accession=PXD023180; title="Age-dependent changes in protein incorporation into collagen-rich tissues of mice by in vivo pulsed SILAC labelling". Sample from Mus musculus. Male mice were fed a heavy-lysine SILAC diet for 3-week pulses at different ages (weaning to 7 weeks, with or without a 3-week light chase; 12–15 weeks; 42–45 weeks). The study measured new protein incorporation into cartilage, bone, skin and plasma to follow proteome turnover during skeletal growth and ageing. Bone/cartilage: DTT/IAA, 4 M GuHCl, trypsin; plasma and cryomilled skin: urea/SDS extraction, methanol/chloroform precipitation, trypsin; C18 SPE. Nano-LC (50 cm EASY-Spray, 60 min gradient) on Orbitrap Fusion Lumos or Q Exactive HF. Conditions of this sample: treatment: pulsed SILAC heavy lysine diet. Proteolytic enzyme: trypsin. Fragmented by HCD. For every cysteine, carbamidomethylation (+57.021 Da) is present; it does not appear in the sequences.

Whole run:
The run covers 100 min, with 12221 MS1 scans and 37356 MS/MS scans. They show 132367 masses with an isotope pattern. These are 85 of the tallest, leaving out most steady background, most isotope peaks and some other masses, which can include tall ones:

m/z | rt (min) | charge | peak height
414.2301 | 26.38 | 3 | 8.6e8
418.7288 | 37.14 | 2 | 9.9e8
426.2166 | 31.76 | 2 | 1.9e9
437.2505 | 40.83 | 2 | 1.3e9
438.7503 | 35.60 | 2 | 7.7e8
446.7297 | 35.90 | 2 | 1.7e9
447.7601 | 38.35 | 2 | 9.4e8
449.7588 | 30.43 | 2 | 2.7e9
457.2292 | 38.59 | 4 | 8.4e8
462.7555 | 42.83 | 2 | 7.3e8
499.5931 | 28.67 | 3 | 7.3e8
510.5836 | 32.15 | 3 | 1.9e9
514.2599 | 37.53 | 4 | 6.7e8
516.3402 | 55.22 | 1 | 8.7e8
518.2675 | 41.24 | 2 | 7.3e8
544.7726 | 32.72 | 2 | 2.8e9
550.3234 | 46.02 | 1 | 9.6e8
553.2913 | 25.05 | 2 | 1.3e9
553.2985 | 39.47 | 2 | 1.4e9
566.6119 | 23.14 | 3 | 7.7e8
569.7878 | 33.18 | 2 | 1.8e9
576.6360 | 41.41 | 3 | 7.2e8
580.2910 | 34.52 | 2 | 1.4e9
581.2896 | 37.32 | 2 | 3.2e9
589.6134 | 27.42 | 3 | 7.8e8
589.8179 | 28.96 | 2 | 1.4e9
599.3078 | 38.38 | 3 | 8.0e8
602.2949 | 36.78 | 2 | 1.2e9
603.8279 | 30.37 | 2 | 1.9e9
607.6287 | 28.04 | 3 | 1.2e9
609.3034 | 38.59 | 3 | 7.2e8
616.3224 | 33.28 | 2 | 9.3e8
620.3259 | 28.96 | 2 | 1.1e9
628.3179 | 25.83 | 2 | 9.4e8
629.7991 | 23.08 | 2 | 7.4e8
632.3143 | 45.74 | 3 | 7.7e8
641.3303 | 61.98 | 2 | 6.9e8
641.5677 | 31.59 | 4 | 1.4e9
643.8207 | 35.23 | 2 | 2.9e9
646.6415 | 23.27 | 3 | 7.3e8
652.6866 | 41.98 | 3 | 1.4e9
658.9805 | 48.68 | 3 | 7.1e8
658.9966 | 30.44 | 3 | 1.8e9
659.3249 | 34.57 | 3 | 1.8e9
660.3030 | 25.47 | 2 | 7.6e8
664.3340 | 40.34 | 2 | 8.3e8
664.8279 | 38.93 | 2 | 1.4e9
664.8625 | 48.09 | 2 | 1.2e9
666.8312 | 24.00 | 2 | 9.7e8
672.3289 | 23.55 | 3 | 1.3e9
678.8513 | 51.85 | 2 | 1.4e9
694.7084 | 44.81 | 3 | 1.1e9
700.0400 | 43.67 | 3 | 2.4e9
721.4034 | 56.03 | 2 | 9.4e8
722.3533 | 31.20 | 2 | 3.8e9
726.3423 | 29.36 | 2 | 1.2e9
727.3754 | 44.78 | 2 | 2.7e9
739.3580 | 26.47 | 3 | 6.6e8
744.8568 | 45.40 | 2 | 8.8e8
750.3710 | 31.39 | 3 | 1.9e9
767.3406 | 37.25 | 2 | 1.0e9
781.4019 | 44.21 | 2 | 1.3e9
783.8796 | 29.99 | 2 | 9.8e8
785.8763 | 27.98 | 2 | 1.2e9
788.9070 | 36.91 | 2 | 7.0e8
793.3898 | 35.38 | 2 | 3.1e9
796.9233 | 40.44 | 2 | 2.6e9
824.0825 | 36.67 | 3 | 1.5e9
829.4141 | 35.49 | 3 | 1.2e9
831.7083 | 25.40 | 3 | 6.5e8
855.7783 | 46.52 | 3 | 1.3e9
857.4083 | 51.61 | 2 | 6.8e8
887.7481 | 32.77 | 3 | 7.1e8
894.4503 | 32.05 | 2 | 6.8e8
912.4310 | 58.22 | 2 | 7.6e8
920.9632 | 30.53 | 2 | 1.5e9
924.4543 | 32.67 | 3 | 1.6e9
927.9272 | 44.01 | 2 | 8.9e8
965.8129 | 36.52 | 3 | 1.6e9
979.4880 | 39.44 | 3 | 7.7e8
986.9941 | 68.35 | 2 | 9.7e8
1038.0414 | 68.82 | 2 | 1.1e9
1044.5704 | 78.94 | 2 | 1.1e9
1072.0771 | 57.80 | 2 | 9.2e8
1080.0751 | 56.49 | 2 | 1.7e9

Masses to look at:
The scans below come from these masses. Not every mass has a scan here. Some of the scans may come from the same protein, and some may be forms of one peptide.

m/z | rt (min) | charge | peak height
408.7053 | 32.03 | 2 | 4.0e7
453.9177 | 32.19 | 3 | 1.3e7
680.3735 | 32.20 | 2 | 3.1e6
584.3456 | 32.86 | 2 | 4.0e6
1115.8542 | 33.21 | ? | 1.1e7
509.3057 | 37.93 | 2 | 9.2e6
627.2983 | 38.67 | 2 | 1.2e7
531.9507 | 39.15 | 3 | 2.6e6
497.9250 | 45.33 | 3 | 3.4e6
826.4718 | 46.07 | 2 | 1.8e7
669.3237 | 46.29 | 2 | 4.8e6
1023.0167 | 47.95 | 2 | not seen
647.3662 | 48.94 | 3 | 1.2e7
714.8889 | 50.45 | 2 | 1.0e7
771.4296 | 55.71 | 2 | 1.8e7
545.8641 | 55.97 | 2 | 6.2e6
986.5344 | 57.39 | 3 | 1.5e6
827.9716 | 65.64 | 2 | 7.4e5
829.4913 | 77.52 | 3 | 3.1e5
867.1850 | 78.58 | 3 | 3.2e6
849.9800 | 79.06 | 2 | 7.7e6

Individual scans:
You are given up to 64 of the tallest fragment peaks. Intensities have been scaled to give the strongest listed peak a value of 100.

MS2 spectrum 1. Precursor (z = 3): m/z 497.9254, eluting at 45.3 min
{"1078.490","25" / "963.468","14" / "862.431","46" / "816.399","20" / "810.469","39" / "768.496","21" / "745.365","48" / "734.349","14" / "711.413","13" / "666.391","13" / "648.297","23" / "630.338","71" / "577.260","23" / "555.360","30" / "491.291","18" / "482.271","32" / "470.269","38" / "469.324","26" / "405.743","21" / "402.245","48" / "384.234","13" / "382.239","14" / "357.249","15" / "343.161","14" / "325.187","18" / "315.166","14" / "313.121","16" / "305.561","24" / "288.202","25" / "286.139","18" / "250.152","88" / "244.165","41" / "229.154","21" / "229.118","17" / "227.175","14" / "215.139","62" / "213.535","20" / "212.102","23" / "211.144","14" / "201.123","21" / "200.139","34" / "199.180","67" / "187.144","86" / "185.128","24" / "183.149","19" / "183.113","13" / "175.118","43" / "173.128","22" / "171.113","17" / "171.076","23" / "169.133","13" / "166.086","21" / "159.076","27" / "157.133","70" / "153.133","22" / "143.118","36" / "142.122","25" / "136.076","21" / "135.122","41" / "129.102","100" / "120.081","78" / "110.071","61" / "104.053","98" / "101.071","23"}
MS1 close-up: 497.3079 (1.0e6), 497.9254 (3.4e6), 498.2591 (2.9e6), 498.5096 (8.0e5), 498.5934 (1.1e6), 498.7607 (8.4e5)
ID: LTAKDFADMPNLR, probability 0.99
Fragment annotation: 104.05 = imm. M; 250.15 = y(4)++; 187.14 = a(2)+; 120.08 = imm. F; 630.34 = y(5)+; 215.14 = b(2)+; 402.25 = y(3)+; 745.37 = y(6)+; 862.43 = b(8)+; 175.12 = y(1)+; 482.27 = y(4)-NH3+; 288.20 = y(2)+; 1078.49 = y(9)+; 816.40 = y(7)+; 325.19 = int(PNL); 315.17 = int(AKD); 963.47 = y(8)+; 384.23 = y(3)-H2O+

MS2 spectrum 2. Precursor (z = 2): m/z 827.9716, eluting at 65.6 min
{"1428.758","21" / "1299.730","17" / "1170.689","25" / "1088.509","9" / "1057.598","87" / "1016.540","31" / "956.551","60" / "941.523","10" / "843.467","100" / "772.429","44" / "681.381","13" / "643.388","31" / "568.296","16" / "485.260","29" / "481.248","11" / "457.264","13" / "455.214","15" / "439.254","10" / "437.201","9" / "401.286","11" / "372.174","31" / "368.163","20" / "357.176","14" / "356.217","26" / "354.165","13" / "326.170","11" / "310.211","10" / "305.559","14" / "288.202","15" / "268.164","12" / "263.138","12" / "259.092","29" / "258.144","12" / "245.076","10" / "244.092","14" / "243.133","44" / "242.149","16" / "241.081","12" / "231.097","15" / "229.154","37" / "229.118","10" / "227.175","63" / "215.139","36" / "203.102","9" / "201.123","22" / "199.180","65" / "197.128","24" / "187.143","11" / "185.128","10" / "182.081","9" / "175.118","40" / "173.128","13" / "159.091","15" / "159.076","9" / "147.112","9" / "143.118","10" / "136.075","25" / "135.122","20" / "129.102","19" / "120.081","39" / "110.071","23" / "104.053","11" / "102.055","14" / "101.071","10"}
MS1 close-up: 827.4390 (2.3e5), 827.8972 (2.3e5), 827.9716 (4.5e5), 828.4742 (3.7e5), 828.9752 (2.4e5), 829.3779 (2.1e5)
ID: LLEELTLAENQLLR, probability 0.99
Fragment annotation: 843.47 = y(7)+; 1057.60 = y(9)+; 199.18 = a(2)+; 227.18 = b(2)+; 956.55 = y(8)+; 243.13 = int(LE); 772.43 = y(6)+; 175.12 = y(1)+; 215.14 = int(LT); 643.39 = y(5)+; 372.17 = int(LEE); 485.26 = b(4)+; 259.09 = int(EE); 356.22 = b(3)+; 1170.69 = y(10)+; 197.13 = int(LT-H2O); 1428.76 = y(12)+; 1299.73 = y(11)+; 242.15 = int(QL); 288.20 = y(2)+; 231.10 = int(EE-CO); 102.06 = imm. E; 244.09 = int(EN); 681.38 = b(6)-H2O+; 457.26 = a(4)+; 354.17 = int(LEE-H2O); 241.08 = int(EE-H2O); 187.14 = int(LT-CO); 401.29 = y(3)+; 185.13 = int(LA); 101.07 = imm. Q

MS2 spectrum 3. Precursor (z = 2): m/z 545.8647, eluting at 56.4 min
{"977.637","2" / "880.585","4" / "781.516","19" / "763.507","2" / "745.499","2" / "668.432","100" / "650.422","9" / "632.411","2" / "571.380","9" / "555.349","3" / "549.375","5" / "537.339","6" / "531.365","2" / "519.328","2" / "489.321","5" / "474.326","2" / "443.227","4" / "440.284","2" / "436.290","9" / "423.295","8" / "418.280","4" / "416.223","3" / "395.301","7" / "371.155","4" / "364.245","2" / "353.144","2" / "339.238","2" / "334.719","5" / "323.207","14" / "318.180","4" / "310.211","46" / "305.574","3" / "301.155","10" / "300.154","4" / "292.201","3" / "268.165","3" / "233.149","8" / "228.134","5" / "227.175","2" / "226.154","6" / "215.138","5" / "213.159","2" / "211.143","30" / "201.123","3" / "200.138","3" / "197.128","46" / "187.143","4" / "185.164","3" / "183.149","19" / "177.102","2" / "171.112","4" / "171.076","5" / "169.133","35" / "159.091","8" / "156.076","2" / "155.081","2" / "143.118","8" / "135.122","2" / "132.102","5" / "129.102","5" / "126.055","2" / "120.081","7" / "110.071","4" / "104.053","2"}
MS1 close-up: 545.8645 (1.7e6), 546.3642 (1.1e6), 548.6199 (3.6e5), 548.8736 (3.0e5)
ID: LPVLPPKLTL, probability 0.99
Fragment annotation: 668.43 = y(6)+; 197.13 = int(PV); 310.21 = b(3)+; 169.13 = int(PV-CO); 211.14 = b(2)+; 781.52 = y(7)+; 183.15 = a(2)+; 323.21 = int(PPK); 436.29 = int(LPPK); 571.38 = y(5)+; 650.42 = y(6)-H2O+; 233.15 = y(2)+; 423.30 = b(4)+; 395.30 = a(4)+; 226.15 = int(PK); 537.34 = int(PPKLT); 334.72 = y(6)++; 132.10 = y(1)+; 489.32 = y(9)++; 215.14 = y(2)-H2O+; 880.59 = y(8)+; 185.16 = int(VL-CO); 292.20 = b(3)-H2O+; 632.41 = int(PVLPPK); 763.51 = y(7)-H2O+; 745.50 = b(7)+; 474.33 = y(4)+; 364.25 = b(7)-H2O++; 213.16 = int(VL); 339.24 = int(PKL); 977.64 = y(9)+; 440.28 = int(PKLT)

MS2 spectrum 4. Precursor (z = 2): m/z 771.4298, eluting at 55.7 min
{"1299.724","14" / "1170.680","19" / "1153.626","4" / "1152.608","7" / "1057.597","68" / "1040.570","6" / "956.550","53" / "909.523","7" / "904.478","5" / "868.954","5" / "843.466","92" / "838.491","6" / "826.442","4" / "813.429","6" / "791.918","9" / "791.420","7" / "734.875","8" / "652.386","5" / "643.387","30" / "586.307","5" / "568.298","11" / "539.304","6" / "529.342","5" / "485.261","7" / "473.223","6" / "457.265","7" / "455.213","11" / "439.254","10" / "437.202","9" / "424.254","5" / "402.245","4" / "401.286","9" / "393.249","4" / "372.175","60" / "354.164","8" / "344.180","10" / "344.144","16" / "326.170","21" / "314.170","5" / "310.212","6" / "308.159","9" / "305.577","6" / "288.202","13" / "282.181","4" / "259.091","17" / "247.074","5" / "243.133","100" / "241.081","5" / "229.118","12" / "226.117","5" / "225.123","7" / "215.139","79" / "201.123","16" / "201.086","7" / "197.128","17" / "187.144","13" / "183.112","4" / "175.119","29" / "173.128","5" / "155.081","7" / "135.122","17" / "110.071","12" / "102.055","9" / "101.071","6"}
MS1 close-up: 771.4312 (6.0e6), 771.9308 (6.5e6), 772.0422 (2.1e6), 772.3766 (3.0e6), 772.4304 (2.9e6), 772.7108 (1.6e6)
Compared with scan 2, this peptide measures about 113.08 Da lighter. Recurring here: scan 2's y(2)+, y(3)+, y(5)+, y(7)+, y(8)+, y(9)+, y(10)+ and y(11)+. Shifted by that mass: that scan's b(3)+ to 243.13 (b(2)+ here), b(4)+ to 372.18 (b(3)+ here).
ID: LEELTLAENQLLR, probability 0.99
Fragment annotation: 243.13 = b(2)+; 843.47 = y(7)+; 215.14 = a(2)+; 1057.60 = y(9)+; 372.18 = b(3)+; 956.55 = y(8)+; 643.39 = y(5)+; 175.12 = y(1)+; 1170.68 = y(10)+; 259.09 = int(EE); 1299.72 = y(11)+; 288.20 = y(2)+; 568.30 = b(5)-H2O+; 344.18 = a(3)+; 102.06 = imm. E; 401.29 = y(3)+; 354.16 = b(3)-H2O+; 485.26 = b(4)+; 225.12 = b(2)-H2O+; 201.09 = int(AE); 457.27 = a(4)+; 1040.57 = y(9)-NH3+; 473.22 = int(EELT); 101.07 = imm. Q; 529.34 = y(4)+; 241.08 = int(EE-H2O); 586.31 = b(5)+; 314.17 = int(LAE); 826.44 = y(7)-NH3+

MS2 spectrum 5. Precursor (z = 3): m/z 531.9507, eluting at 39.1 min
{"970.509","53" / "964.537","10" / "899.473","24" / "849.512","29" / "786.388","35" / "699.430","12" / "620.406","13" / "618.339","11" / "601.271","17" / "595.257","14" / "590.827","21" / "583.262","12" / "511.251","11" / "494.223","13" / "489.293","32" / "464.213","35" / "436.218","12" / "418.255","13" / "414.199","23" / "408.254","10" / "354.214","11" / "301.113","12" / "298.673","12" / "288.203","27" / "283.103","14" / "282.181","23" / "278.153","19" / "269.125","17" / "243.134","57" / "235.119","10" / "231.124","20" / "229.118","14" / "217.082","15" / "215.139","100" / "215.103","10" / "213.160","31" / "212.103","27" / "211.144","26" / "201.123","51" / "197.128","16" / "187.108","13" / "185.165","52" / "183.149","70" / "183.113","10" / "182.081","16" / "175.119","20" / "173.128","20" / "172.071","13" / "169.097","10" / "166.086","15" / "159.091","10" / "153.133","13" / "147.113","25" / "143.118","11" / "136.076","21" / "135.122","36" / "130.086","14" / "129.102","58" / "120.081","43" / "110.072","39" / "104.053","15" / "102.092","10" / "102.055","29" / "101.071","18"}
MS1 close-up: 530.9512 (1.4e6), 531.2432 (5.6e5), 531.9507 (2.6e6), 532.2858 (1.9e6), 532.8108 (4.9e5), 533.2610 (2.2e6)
ID: LEGNPIALGKHPNSF, probability 0.99
Fragment annotation: 215.14 = a(2)+; 243.13 = b(2)+; 970.51 = y(9)+; 120.08 = imm. F; 110.07 = imm. H; 786.39 = y(7)+; 464.21 = y(4)+; 102.06 = imm. E; 899.47 = y(8)+; 414.20 = b(4)+; 282.18 = int(PIA); 590.83 = y(11)++; 269.13 = int(GNP); 601.27 = y(5)+; 166.09 = y(1)+; 283.10 = int(EGN-H2O); 494.22 = b(5)-NH3+; 583.26 = y(5)-H2O+; 301.11 = int(EGN); 511.25 = b(5)+

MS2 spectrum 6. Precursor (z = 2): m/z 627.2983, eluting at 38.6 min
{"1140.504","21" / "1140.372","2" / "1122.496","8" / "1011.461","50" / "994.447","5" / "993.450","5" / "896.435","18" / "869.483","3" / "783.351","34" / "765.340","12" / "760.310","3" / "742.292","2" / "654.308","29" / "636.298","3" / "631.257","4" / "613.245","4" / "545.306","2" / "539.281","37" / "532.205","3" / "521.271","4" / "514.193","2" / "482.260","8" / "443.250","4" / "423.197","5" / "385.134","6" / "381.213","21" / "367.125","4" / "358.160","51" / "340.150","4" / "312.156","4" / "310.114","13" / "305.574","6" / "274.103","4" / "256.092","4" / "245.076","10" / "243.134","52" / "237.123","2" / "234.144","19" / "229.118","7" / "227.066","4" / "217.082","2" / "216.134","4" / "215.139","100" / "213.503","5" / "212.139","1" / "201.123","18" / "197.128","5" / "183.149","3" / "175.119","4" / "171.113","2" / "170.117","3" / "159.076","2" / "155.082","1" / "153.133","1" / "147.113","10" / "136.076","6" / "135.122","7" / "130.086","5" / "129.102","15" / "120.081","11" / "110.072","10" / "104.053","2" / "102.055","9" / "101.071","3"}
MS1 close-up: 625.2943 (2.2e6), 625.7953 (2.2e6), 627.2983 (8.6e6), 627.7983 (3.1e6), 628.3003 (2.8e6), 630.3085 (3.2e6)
ID: IEDIEDGTFSK, probability 0.99
Fragment annotation: 215.14 = a(2)+; 243.13 = b(2)+; 358.16 = b(3)+; 1011.46 = y(9)+; 539.28 = y(5)+; 783.35 = y(7)+; 654.31 = y(6)+; 381.21 = y(3)+; 1140.50 = y(10)+; 234.14 = y(2)+; 896.44 = y(8)+; 201.12 = int(DI-CO); 129.10 = y(1)-H2O+; 765.34 = y(7)-H2O+; 120.08 = imm. F; 245.08 = int(ED); 147.11 = y(1)+; 102.06 = imm. E; 482.26 = y(4)+; 1122.50 = y(10)-H2O+; 229.12 = int(DI); 994.45 = y(9)-H2O+ 13C; 130.09 = y(1)-NH3+; 993.45 = y(9)-H2O+; 227.07 = int(ED-H2O); 521.27 = y(5)-H2O+; 340.15 = b(3)-H2O+; 216.13 = y(2)-H2O+; 256.09 = int(DGT-H2O); 274.10 = int(DGT); 636.30 = y(6)-H2O+; 217.08 = int(ED-CO); 159.08 = int(GT)

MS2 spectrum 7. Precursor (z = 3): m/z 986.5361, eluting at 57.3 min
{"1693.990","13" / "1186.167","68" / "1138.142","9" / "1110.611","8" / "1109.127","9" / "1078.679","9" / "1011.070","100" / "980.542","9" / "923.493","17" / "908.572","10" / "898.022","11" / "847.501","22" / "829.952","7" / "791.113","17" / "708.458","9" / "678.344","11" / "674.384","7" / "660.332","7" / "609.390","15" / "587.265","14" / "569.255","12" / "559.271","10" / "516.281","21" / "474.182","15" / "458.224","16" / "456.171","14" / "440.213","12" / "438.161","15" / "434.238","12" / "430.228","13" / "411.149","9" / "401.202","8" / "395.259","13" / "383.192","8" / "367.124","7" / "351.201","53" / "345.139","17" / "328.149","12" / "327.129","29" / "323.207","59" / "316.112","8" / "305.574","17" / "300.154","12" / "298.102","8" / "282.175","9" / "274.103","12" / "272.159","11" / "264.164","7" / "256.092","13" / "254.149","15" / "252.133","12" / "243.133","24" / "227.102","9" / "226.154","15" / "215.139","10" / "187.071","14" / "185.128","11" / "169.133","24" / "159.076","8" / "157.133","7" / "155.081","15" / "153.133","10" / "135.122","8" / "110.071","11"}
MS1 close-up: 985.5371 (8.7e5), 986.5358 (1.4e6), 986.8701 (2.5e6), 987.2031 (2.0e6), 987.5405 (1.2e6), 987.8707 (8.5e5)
ID: GESALEPGPVPETPAGGPVHAVTVVTLLEK(+6), probability 0.99
Fragment annotation: 1011.07 = y(20)++; 1186.17 = y(24)++; 351.20 = int(PGPV); 327.13 = b(4)-H2O+; 243.13 = int(LE); 847.50 = y(17)++; 345.14 = b(4)+; 458.22 = b(5)+; 155.08 = int(PG); 609.39 = y(5)+; 254.15 = int(GPV); 587.27 = b(6)+; 187.07 = b(2)+; 256.09 = b(3)-H2O+; 395.26 = y(3)+; 430.23 = a(5)+; 1693.99 = y(17)+; 569.26 = b(6)-H2O+; 328.15 = int(PET); 252.13 = int(PGP); 274.10 = b(3)+; 440.21 = b(5)-H2O+; 185.13 = int(AL); 272.16 = int(SAL); 110.07 = imm. H; 898.02 = y(18)++; 215.14 = int(TL); 908.57 = y(8)+; 153.13 = y(1)+; 559.27 = a(6)+; 1109.13 = y(22)++; 227.10 = int(EP); 708.46 = y(6)+; 1078.68 = y(10)+; 282.18 = y(2)+; 159.08 = a(2)+; 135.12 = y(1)-H2O+; 401.20 = int(ESAL); 264.16 = y(2)-H2O+; 157.13 = int(AL-CO)

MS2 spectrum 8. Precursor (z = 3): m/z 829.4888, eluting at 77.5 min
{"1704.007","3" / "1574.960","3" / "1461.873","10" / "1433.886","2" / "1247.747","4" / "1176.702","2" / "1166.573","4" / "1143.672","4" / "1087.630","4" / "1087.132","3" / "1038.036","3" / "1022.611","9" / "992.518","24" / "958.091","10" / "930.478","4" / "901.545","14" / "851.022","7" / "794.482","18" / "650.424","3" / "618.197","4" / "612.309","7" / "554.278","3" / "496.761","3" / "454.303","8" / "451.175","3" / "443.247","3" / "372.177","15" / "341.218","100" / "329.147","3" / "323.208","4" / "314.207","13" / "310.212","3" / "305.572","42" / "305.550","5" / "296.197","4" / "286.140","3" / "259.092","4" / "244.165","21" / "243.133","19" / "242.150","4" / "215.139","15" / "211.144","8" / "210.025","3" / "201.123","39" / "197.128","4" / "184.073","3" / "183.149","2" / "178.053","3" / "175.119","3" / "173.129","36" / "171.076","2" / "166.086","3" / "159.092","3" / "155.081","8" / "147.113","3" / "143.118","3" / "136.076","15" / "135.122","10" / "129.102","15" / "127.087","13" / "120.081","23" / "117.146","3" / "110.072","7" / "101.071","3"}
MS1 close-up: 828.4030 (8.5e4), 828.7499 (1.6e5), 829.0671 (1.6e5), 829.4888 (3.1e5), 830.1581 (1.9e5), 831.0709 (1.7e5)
ID: SLLEELTLAENQLLRLPVLPPK, probability 0.99
Fragment annotation: 341.22 = y(3)+; 201.12 = b(2)+; 173.13 = a(2)+; 244.17 = y(2)+; 243.13 = int(LE); 794.48 = y(14)++; 129.10 = y(1)-H2O+; 372.18 = int(LEE); 215.14 = int(LT); 901.55 = y(16)++; 314.21 = b(3)+; 958.09 = y(17)++; 1022.61 = y(18)++; 211.14 = int(LP); 454.30 = y(4)+; 851.02 = y(15)++; 259.09 = int(EE); 1143.67 = y(20)++; 1087.63 = y(19)++ 13C; 296.20 = b(3)-H2O+; 197.13 = int(PV); 323.21 = y(3)-H2O+; 242.15 = int(QL); 101.07 = imm. Q; 147.11 = y(1)+; 650.42 = y(6)+; 1087.13 = y(19)++; 443.25 = b(4)+; 310.21 = int(LPV); 554.28 = b(5)-H2O+; 183.15 = int(LP-CO)

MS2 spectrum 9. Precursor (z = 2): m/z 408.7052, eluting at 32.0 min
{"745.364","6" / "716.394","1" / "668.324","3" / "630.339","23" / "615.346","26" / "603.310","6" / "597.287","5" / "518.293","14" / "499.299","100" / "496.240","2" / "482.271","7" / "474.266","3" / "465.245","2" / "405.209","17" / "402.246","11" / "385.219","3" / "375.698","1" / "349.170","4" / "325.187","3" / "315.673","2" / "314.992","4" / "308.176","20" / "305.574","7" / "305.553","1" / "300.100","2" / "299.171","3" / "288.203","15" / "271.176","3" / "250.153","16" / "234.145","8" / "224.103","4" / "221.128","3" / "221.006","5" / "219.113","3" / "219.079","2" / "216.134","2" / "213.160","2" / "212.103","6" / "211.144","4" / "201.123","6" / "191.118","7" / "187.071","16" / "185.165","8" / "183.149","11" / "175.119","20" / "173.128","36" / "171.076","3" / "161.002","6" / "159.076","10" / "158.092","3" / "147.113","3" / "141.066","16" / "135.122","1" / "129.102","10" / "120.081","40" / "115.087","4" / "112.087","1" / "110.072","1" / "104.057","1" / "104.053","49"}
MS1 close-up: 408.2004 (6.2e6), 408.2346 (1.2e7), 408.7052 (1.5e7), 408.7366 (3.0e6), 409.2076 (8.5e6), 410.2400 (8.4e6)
Compared with scan 1, this peptide measures about 675.36 Da lighter. The peaks in common include scan 1's y(1)+, y(2)+, y(3)+, y(4)++, y(5)+ and y(6)+. Moved by the same mass: scan 1's b(8)+ to 187.07 (b(2)+ here).
ID: ADMPNLR, probability 0.99
Fragment annotation: 499.30 = y(4)+; 104.05 = imm. M; 630.34 = y(5)+; 175.12 = y(1)+; 250.15 = y(4)++; 187.07 = b(2)+; 288.20 = y(2)+; 402.25 = y(3)+; 159.08 = a(2)+; 482.27 = y(4)-NH3+; 745.36 = y(6)+; 212.10 = int(PN); 325.19 = int(PNL); 271.18 = y(2)-NH3+; 158.09 = y(1)-NH3+; 385.22 = y(3)-NH3+; 315.67 = y(5)++; 300.10 = b(3)-H2O+; 112.09 = imm. R-NH3

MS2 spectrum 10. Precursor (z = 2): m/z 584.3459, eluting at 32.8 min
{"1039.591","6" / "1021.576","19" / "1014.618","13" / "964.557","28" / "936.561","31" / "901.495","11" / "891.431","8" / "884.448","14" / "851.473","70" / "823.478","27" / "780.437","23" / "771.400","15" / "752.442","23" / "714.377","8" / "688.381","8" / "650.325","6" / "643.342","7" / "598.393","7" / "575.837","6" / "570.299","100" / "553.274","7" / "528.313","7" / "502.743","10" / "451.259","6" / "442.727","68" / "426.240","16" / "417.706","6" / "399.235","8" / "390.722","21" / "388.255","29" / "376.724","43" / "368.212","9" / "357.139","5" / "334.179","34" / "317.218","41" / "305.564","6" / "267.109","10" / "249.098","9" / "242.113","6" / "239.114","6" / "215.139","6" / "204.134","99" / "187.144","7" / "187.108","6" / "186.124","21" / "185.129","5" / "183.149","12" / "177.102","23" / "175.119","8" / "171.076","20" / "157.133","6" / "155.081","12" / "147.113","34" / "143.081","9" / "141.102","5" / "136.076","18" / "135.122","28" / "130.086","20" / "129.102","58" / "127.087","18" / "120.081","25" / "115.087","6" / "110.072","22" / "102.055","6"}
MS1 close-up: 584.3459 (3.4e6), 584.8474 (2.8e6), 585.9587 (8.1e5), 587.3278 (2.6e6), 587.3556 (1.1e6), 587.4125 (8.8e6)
ID: RLEGNPIALGK, probability 0.99
Fragment annotation: 570.30 = b(5)+; 204.13 = y(2)+; 851.47 = b(8)+; 129.10 = y(1)-H2O+; 317.22 = y(3)+; 334.18 = b(6)++; 147.11 = y(1)+; 936.56 = a(9)+; 388.26 = y(4)+; 964.56 = b(9)+; 823.48 = a(8)+; 780.44 = b(7)+; 752.44 = a(7)+; 186.12 = y(2)-H2O+; 390.72 = b(7)++; 130.09 = y(1)-NH3+; 1021.58 = b(10)+; 426.24 = b(8)++; 399.24 = b(3)+; 553.27 = b(5)-NH3+; 598.39 = y(6)+; 650.33 = b(6)-NH3+; 187.11 = y(2)-NH3+; 157.13 = int(IA-CO); 102.06 = imm. E; 575.84 = prec-NH3++; 185.13 = int(IA)

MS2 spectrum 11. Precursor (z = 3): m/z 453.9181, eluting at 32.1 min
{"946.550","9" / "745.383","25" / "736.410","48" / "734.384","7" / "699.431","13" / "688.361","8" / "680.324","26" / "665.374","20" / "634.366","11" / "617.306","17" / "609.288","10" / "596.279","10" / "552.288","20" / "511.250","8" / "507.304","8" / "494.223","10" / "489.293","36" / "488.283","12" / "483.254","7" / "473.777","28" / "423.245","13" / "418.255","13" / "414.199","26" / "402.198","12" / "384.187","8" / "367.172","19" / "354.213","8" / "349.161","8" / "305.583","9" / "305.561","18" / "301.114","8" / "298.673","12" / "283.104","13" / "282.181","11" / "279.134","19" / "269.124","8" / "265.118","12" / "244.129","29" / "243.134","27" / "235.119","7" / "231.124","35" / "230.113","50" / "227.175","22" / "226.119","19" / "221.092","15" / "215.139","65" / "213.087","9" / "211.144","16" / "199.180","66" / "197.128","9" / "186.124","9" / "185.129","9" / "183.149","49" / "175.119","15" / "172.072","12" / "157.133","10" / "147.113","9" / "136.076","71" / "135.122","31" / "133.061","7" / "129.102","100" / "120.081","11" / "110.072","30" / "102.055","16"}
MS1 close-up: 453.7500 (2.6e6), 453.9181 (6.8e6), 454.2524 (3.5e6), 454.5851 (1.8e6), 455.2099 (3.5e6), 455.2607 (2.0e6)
Compared with scan 5, the neutral mass is about 234.10 Da lighter. The peaks in common include that scan's b(2)+, b(4)+ and b(5)+. Moved by the same mass: scan 5's y(4)+ to 230.11 (y(2)+ here), y(5)+ to 367.17 (y(3)+ here), y(7)+ to 552.29 (y(5)+ here), y(8)+ to 665.37 (y(6)+ here), y(9)+ to 736.41 (y(7)+ here).
ID: LEGNPIALGKHPN, probability 0.99
Fragment annotation: 215.14 = a(2)+; 230.11 = y(2)+; 736.41 = y(7)+; 110.07 = imm. H; 473.78 = y(9)++; 243.13 = b(2)+; 414.20 = b(4)+; 665.37 = y(6)+; 552.29 = y(5)+; 367.17 = y(3)+; 102.06 = imm. E; 283.10 = int(EGN-H2O); 488.28 = b(10)-H2O++; 282.18 = int(PIA); 494.22 = b(5)-NH3+; 213.09 = y(2)-NH3+; 946.55 = y(9)+; 349.16 = y(3)-H2O+; 269.12 = int(GNP); 301.11 = int(EGN); 511.25 = b(5)+; 133.06 = y(1)+; 483.25 = a(5)+

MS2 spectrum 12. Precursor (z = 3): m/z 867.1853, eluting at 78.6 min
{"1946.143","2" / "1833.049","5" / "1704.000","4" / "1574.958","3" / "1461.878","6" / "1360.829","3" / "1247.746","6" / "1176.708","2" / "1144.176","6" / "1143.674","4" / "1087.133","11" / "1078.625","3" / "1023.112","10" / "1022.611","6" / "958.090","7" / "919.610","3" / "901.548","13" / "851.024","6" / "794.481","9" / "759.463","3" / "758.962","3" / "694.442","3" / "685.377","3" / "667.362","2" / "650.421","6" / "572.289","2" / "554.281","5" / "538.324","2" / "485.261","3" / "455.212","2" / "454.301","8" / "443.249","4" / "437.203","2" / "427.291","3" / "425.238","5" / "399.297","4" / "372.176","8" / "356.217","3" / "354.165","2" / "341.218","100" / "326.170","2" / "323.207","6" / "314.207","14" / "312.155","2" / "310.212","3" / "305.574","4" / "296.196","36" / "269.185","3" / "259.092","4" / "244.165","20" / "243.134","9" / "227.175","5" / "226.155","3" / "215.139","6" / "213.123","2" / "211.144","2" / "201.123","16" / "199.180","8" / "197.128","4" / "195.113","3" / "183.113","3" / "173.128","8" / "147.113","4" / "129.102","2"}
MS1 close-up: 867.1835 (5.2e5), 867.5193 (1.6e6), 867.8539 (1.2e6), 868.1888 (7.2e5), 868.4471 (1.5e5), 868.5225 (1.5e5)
Against scan 8, this peptide measures about 113.09 Da heavier. Shared peaks include scan 8's y(6)+, y(14)++, y(15)++, y(16)++, y(17)++, y(18)++, y(19)++ and y(20)++. Moved by the same mass: scan 8's b(2)+ to 314.21 (b(3)+ here), b(3)+ to 427.29 (b(4)+ here).
ID: LSLLEELTLAENQLLRLPVLPPK, probability 0.99
Fragment annotation: 341.22 = y(3)+; 296.20 = b(3)-H2O+; 244.17 = y(2)+; 201.12 = b(2)+; 314.21 = b(3)+; 901.55 = y(16)++; 1087.13 = y(19)++; 1023.11 = y(18)++ 13C; 243.13 = int(LE); 794.48 = y(14)++; 173.13 = a(2)+; 454.30 = y(4)+; 372.18 = int(LEE); 199.18 = int(LL-CO); 958.09 = y(17)++; 1022.61 = y(18)++; 851.02 = y(15)++; 1144.18 = y(20)++ 13C; 215.14 = int(LT); 650.42 = y(6)+; 323.21 = y(3)-H2O+; 227.18 = int(LL); 259.09 = int(EE); 443.25 = int(SLLE); 1143.67 = y(20)++; 147.11 = y(1)+; 399.30 = a(4)+; 197.13 = int(PV); 183.11 = b(2)-H2O+; 919.61 = y(8)+; 226.16 = y(2)-H2O+; 759.46 = y(13)++ 13C; 758.96 = y(13)++; 356.22 = int(LLE); 485.26 = int(LLEE); 310.21 = int(LPV); 427.29 = b(4)+; 694.44 = y(12)++; 1078.63 = y(19)-NH3++; 685.38 = b(6)+; 195.11 = int(PP); 129.10 = y(1)-H2O+; 667.36 = b(6)-H2O+; 354.17 = int(LEE-H2O); 211.14 = int(LP); 538.32 = b(5)-H2O+

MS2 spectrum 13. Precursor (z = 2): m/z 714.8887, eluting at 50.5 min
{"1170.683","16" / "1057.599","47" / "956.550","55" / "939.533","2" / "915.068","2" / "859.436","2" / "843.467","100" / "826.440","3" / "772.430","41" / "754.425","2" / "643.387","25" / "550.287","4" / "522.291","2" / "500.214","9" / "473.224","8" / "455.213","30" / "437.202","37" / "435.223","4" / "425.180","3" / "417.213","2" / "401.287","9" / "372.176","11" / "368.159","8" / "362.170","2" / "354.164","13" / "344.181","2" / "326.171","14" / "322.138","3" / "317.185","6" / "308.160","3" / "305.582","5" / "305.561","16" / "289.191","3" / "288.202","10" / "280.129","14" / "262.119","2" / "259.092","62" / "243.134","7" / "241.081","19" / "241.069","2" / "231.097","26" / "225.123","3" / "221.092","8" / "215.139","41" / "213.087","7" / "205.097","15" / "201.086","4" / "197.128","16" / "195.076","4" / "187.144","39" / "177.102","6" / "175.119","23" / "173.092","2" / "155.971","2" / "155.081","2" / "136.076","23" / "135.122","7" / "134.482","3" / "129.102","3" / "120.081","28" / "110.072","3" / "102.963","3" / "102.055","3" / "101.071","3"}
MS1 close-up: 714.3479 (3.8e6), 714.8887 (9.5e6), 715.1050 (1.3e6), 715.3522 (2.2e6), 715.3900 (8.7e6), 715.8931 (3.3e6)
Relative to scan 4, the neutral mass is about 113.08 Da lighter. Recurring here: that scan's y(1)+, y(2)+, y(3)+, y(5)+, y(7)+, y(8)+, y(9)+ and y(10)+. Shifted by that mass: that scan's b(3)+ to 259.09 (b(2)+ here), b(4)+ to 372.18 (b(3)+ here), b(5)+ to 473.22 (b(4)+ here).
ID: EELTLAENQLLR, probability 0.99
Fragment annotation: 843.47 = y(7)+; 259.09 = b(2)+; 956.55 = y(8)+; 1057.60 = y(9)+; 772.43 = y(6)+; 215.14 = int(LT); 187.14 = int(LT-CO); 455.21 = b(4)-H2O+; 231.10 = a(2)+; 643.39 = y(5)+; 175.12 = y(1)+; 241.08 = b(2)-H2O+; 197.13 = int(LT-H2O); 1170.68 = y(10)+; 354.16 = b(3)-H2O+; 372.18 = b(3)+; 288.20 = y(2)+; 401.29 = y(3)+; 473.22 = b(4)+; 243.13 = int(EL); 201.09 = int(AE); 225.12 = int(EL-H2O); 102.06 = a(1)+; 826.44 = y(7)-NH3+; 101.07 = imm. Q; 754.43 = y(6)-H2O+; 173.09 = int(AE-CO); 939.53 = y(8)-NH3+; 344.18 = a(3)+

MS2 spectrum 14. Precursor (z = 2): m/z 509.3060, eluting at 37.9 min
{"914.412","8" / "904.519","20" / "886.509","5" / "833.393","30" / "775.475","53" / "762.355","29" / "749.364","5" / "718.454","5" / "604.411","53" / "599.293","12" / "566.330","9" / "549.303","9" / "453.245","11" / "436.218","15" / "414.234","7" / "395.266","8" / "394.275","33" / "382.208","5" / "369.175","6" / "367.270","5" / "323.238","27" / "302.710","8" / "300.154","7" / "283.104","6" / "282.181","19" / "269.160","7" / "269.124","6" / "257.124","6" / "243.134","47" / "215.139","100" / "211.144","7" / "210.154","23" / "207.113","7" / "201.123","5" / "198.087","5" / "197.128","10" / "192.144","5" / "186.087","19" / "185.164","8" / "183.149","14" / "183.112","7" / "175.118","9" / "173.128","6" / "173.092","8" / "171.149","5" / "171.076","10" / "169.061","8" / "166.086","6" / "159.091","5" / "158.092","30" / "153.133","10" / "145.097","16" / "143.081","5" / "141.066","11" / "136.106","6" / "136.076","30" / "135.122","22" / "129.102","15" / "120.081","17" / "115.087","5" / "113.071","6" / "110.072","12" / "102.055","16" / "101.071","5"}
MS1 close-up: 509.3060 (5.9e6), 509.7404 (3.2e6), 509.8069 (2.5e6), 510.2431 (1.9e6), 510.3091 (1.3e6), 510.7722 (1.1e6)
Relative to scan 11, the neutral mass is about 342.14 Da lighter. Recurring here: scan 11's b(2)+. Shifted by that mass, divided by the ion's charge: scan 11's y(5)+ to 210.15 (y(2)+ here), y(6)+ to 323.24 (y(3)+ here), y(7)+ to 394.28 (y(4)+ here), y(9)+ to 604.41 (y(6)+ here), y(9)++ to 302.71 (y(6)++ here).
ID: LEGNPIALGK(+6), probability 0.99
Fragment annotation: 215.14 = a(2)+; 604.41 = y(6)+; 775.48 = y(8)+; 243.13 = b(2)+; 394.28 = y(4)+; 323.24 = y(3)+; 210.15 = y(2)+; 135.12 = y(1)-H2O+; 904.52 = y(9)+; 282.18 = int(PIA); 102.06 = imm. E; 183.15 = int(PI-CO); 153.13 = y(1)+; 302.71 = y(6)++; 395.27 = int(PIAL); 300.15 = b(3)+; 211.14 = int(PI); 269.12 = int(GNP); 136.11 = y(1)-NH3+; 886.51 = y(9)-H2O+; 382.21 = int(GNPI); 718.45 = y(7)+; 192.14 = y(2)-H2O+

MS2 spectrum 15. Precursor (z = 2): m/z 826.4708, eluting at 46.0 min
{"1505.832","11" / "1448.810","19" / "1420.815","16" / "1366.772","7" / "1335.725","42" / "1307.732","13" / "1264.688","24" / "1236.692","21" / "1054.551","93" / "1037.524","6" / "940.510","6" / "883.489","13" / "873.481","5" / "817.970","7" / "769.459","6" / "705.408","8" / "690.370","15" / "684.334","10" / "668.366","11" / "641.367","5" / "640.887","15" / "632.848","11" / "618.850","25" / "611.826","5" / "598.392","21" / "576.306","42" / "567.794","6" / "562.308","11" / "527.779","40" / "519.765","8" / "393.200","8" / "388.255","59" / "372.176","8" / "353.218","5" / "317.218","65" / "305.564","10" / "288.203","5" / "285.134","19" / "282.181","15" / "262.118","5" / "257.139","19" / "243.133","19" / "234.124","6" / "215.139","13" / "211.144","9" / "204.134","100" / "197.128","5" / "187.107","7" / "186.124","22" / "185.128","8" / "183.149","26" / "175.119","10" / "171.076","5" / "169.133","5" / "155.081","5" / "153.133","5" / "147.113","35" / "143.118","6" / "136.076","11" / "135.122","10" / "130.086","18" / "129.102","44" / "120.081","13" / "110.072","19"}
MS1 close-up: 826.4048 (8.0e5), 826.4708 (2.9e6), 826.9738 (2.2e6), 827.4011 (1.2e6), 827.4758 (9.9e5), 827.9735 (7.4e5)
Relative to scan 10, this peptide measures about 484.25 Da heavier. The peaks in common include scan 10's y(1)+, y(2)+, y(3)+, y(4)+ and y(6)+. Shifted by that mass, divided by the ion's charge: that scan's b(3)+ to 883.49 (b(7)+ here), b(5)+ to 1054.55 (b(9)+ here), b(6)++ to 576.31 (b(10)++ here), b(7)+ to 1264.69 (b(11)+ here), b(7)++ to 632.85 (b(11)++ here).
ID: IEEIRLEGNPIALGK, probability 0.99
Fragment annotation: 204.13 = y(2)+; 1054.55 = b(9)+; 317.22 = y(3)+; 388.26 = y(4)+; 129.10 = y(1)-H2O+; 1335.73 = b(12)+; 576.31 = b(10)++; 527.78 = b(9)++; 147.11 = y(1)+; 183.15 = int(PI-CO); 1264.69 = b(11)+; 186.12 = y(2)-H2O+; 598.39 = y(6)+; 1236.69 = a(11)+; 243.13 = b(2)+; 1448.81 = b(13)+; 130.09 = y(1)-NH3+; 1420.82 = a(13)+; 640.89 = y(12)++; 282.18 = int(PIA); 883.49 = b(7)+; 215.14 = a(2)+; 1307.73 = a(12)+; 632.85 = b(11)++; 1505.83 = b(14)+; 668.37 = b(12)++; 211.14 = int(PI); 705.41 = y(13)++; 372.18 = b(3)+; 185.13 = int(IA); 187.11 = y(2)-NH3+; 940.51 = b(8)+; 769.46 = y(8)+; 567.79 = b(10)-NH3++; 1037.52 = b(9)-NH3+; 641.37 = b(5)+

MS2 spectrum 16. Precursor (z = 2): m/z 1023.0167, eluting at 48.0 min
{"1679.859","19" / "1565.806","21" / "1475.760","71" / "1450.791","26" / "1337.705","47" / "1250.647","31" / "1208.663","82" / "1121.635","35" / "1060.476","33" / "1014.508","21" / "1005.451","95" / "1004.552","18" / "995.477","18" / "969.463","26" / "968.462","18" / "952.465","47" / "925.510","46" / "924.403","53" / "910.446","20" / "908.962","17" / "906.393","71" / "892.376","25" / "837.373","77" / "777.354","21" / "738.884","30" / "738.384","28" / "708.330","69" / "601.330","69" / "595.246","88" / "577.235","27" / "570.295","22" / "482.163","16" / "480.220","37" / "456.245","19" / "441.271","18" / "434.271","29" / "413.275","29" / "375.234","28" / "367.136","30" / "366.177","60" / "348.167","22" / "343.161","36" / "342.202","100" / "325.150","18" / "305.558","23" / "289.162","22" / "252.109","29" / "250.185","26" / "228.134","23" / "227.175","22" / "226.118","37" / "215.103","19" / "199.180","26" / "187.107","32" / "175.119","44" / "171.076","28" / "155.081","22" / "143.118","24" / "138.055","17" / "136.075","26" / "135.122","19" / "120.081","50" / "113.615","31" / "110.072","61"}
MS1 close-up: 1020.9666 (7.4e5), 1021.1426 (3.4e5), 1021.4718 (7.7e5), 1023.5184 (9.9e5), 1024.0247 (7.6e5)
ID: LDHNDLESVPPNLPESLR, probability 0.99
Fragment annotation: 595.25 = b(5)+; 1208.66 = y(11)+; 837.37 = b(7)+; 906.39 = b(8)-H2O+; 708.33 = b(6)+; 601.33 = y(5)+; 110.07 = imm. H; 366.18 = b(3)+; 924.40 = b(8)+; 1337.71 = y(12)+; 925.51 = y(8)+; 175.12 = y(1)+; 480.22 = b(4)+; 343.16 = int(NDL); 1121.64 = y(10)+; 187.11 = int(SV); 367.14 = int(DHN); 252.11 = int(HN); 375.23 = y(3)+; 577.24 = b(5)-H2O+; 1450.79 = y(13)+; 228.13 = int(NL); 348.17 = b(3)-H2O+; 1014.51 = prec-NH3++; 1565.81 = y(14)+; 1679.86 = y(15)+; 1004.55 = y(9)-H2O+; 908.96 = y(16)++; 482.16 = int(DHND)

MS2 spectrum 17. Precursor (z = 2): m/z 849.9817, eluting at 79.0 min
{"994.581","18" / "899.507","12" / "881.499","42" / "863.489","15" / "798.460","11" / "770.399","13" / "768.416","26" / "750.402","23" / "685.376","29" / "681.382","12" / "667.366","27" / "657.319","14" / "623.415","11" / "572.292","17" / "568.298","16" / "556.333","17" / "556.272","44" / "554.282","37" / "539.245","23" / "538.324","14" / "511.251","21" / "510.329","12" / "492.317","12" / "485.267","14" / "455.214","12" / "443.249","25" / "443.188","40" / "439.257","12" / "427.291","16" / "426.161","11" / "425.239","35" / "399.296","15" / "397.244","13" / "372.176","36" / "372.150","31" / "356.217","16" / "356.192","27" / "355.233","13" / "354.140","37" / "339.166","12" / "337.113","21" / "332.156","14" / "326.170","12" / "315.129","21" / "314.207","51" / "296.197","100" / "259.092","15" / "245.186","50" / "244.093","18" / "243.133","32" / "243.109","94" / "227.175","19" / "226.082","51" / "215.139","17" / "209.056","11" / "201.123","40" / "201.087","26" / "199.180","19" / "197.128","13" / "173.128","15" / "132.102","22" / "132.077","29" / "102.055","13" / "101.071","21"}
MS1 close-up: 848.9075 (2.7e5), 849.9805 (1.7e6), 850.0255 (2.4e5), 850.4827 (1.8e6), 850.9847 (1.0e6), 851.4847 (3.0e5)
Against scan 12, the neutral mass is about 900.59 Da lighter. Shared peaks include scan 12's b(2)+, b(3)+, b(4)+ and b(6)+.
ID: LSLLEELTLAENQLL, probability 0.99
Fragment annotation: 296.20 = b(3)-H2O+; 314.21 = b(3)+; 245.19 = y(2)+; 881.50 = b(8)-H2O+; 443.19 = int(AENQ); 201.12 = b(2)+; 354.14 = int(ENQ-H2O); 372.18 = int(LEE); 372.15 = int(ENQ); 685.38 = b(6)+; 356.19 = int(NQL); 667.37 = b(6)-H2O+; 443.25 = int(SLLE); 132.10 = y(1)+; 315.13 = int(AEN); 101.07 = imm. Q; 227.18 = y(2)-H2O+; 994.58 = b(9)-H2O+; 556.33 = b(5)+; 427.29 = b(4)+; 356.22 = y(3)-NH3+; 173.13 = a(2)+; 399.30 = a(4)+; 538.32 = b(5)-H2O+; 355.23 = y(3)-H2O+; 102.06 = imm. E; 899.51 = b(8)+; 798.46 = b(7)+

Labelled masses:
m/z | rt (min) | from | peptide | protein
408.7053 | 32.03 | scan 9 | ADMPNLR | Ogn
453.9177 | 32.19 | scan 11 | LEGNPIALGKHPN | Ogn
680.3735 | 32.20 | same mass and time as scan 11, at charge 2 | LEGNPIALGKHPN | Ogn
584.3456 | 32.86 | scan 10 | RLEGNPIALGK | Ogn
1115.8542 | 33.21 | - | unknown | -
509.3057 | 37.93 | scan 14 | LEGNPIALGK(+6) | Ogn
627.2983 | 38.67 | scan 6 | IEDIEDGTFSK | Ogn
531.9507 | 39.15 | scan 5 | LEGNPIALGKHPNSF | Ogn
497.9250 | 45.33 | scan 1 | LTAKDFADMPNLR | Ogn
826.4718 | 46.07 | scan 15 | IEEIRLEGNPIALGK | Ogn
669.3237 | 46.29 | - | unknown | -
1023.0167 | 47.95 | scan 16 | LDHNDLESVPPNLPESLR | Ogn
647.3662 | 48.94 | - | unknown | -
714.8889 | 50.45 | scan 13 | EELTLAENQLLR | Ogn
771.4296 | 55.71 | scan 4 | LEELTLAENQLLR | Ogn
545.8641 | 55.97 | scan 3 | LPVLPPKLTL | Ogn
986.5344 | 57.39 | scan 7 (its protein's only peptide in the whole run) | GESALEPGPVPETPAGGPVHAVTVVTLLEK(+6) | Cavin3 (rests on one peptide)
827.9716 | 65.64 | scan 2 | LLEELTLAENQLLR | Ogn
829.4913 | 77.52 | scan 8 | SLLEELTLAENQLLRLPVLPPK | Ogn
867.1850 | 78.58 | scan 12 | LSLLEELTLAENQLLRLPVLPPK | Ogn
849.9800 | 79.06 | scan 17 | LSLLEELTLAENQLL | Ogn

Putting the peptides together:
- Scans 1, 2, 3, 4, 5, 6, 8, 9, 10, 11, 12, 13, 14, 15, 16 and 17: 16 peptides of Mimecan (Ogn, Q62000). These scans cover residues 134-146, 155-191, 220-237 and 267-286 of its 298 residues.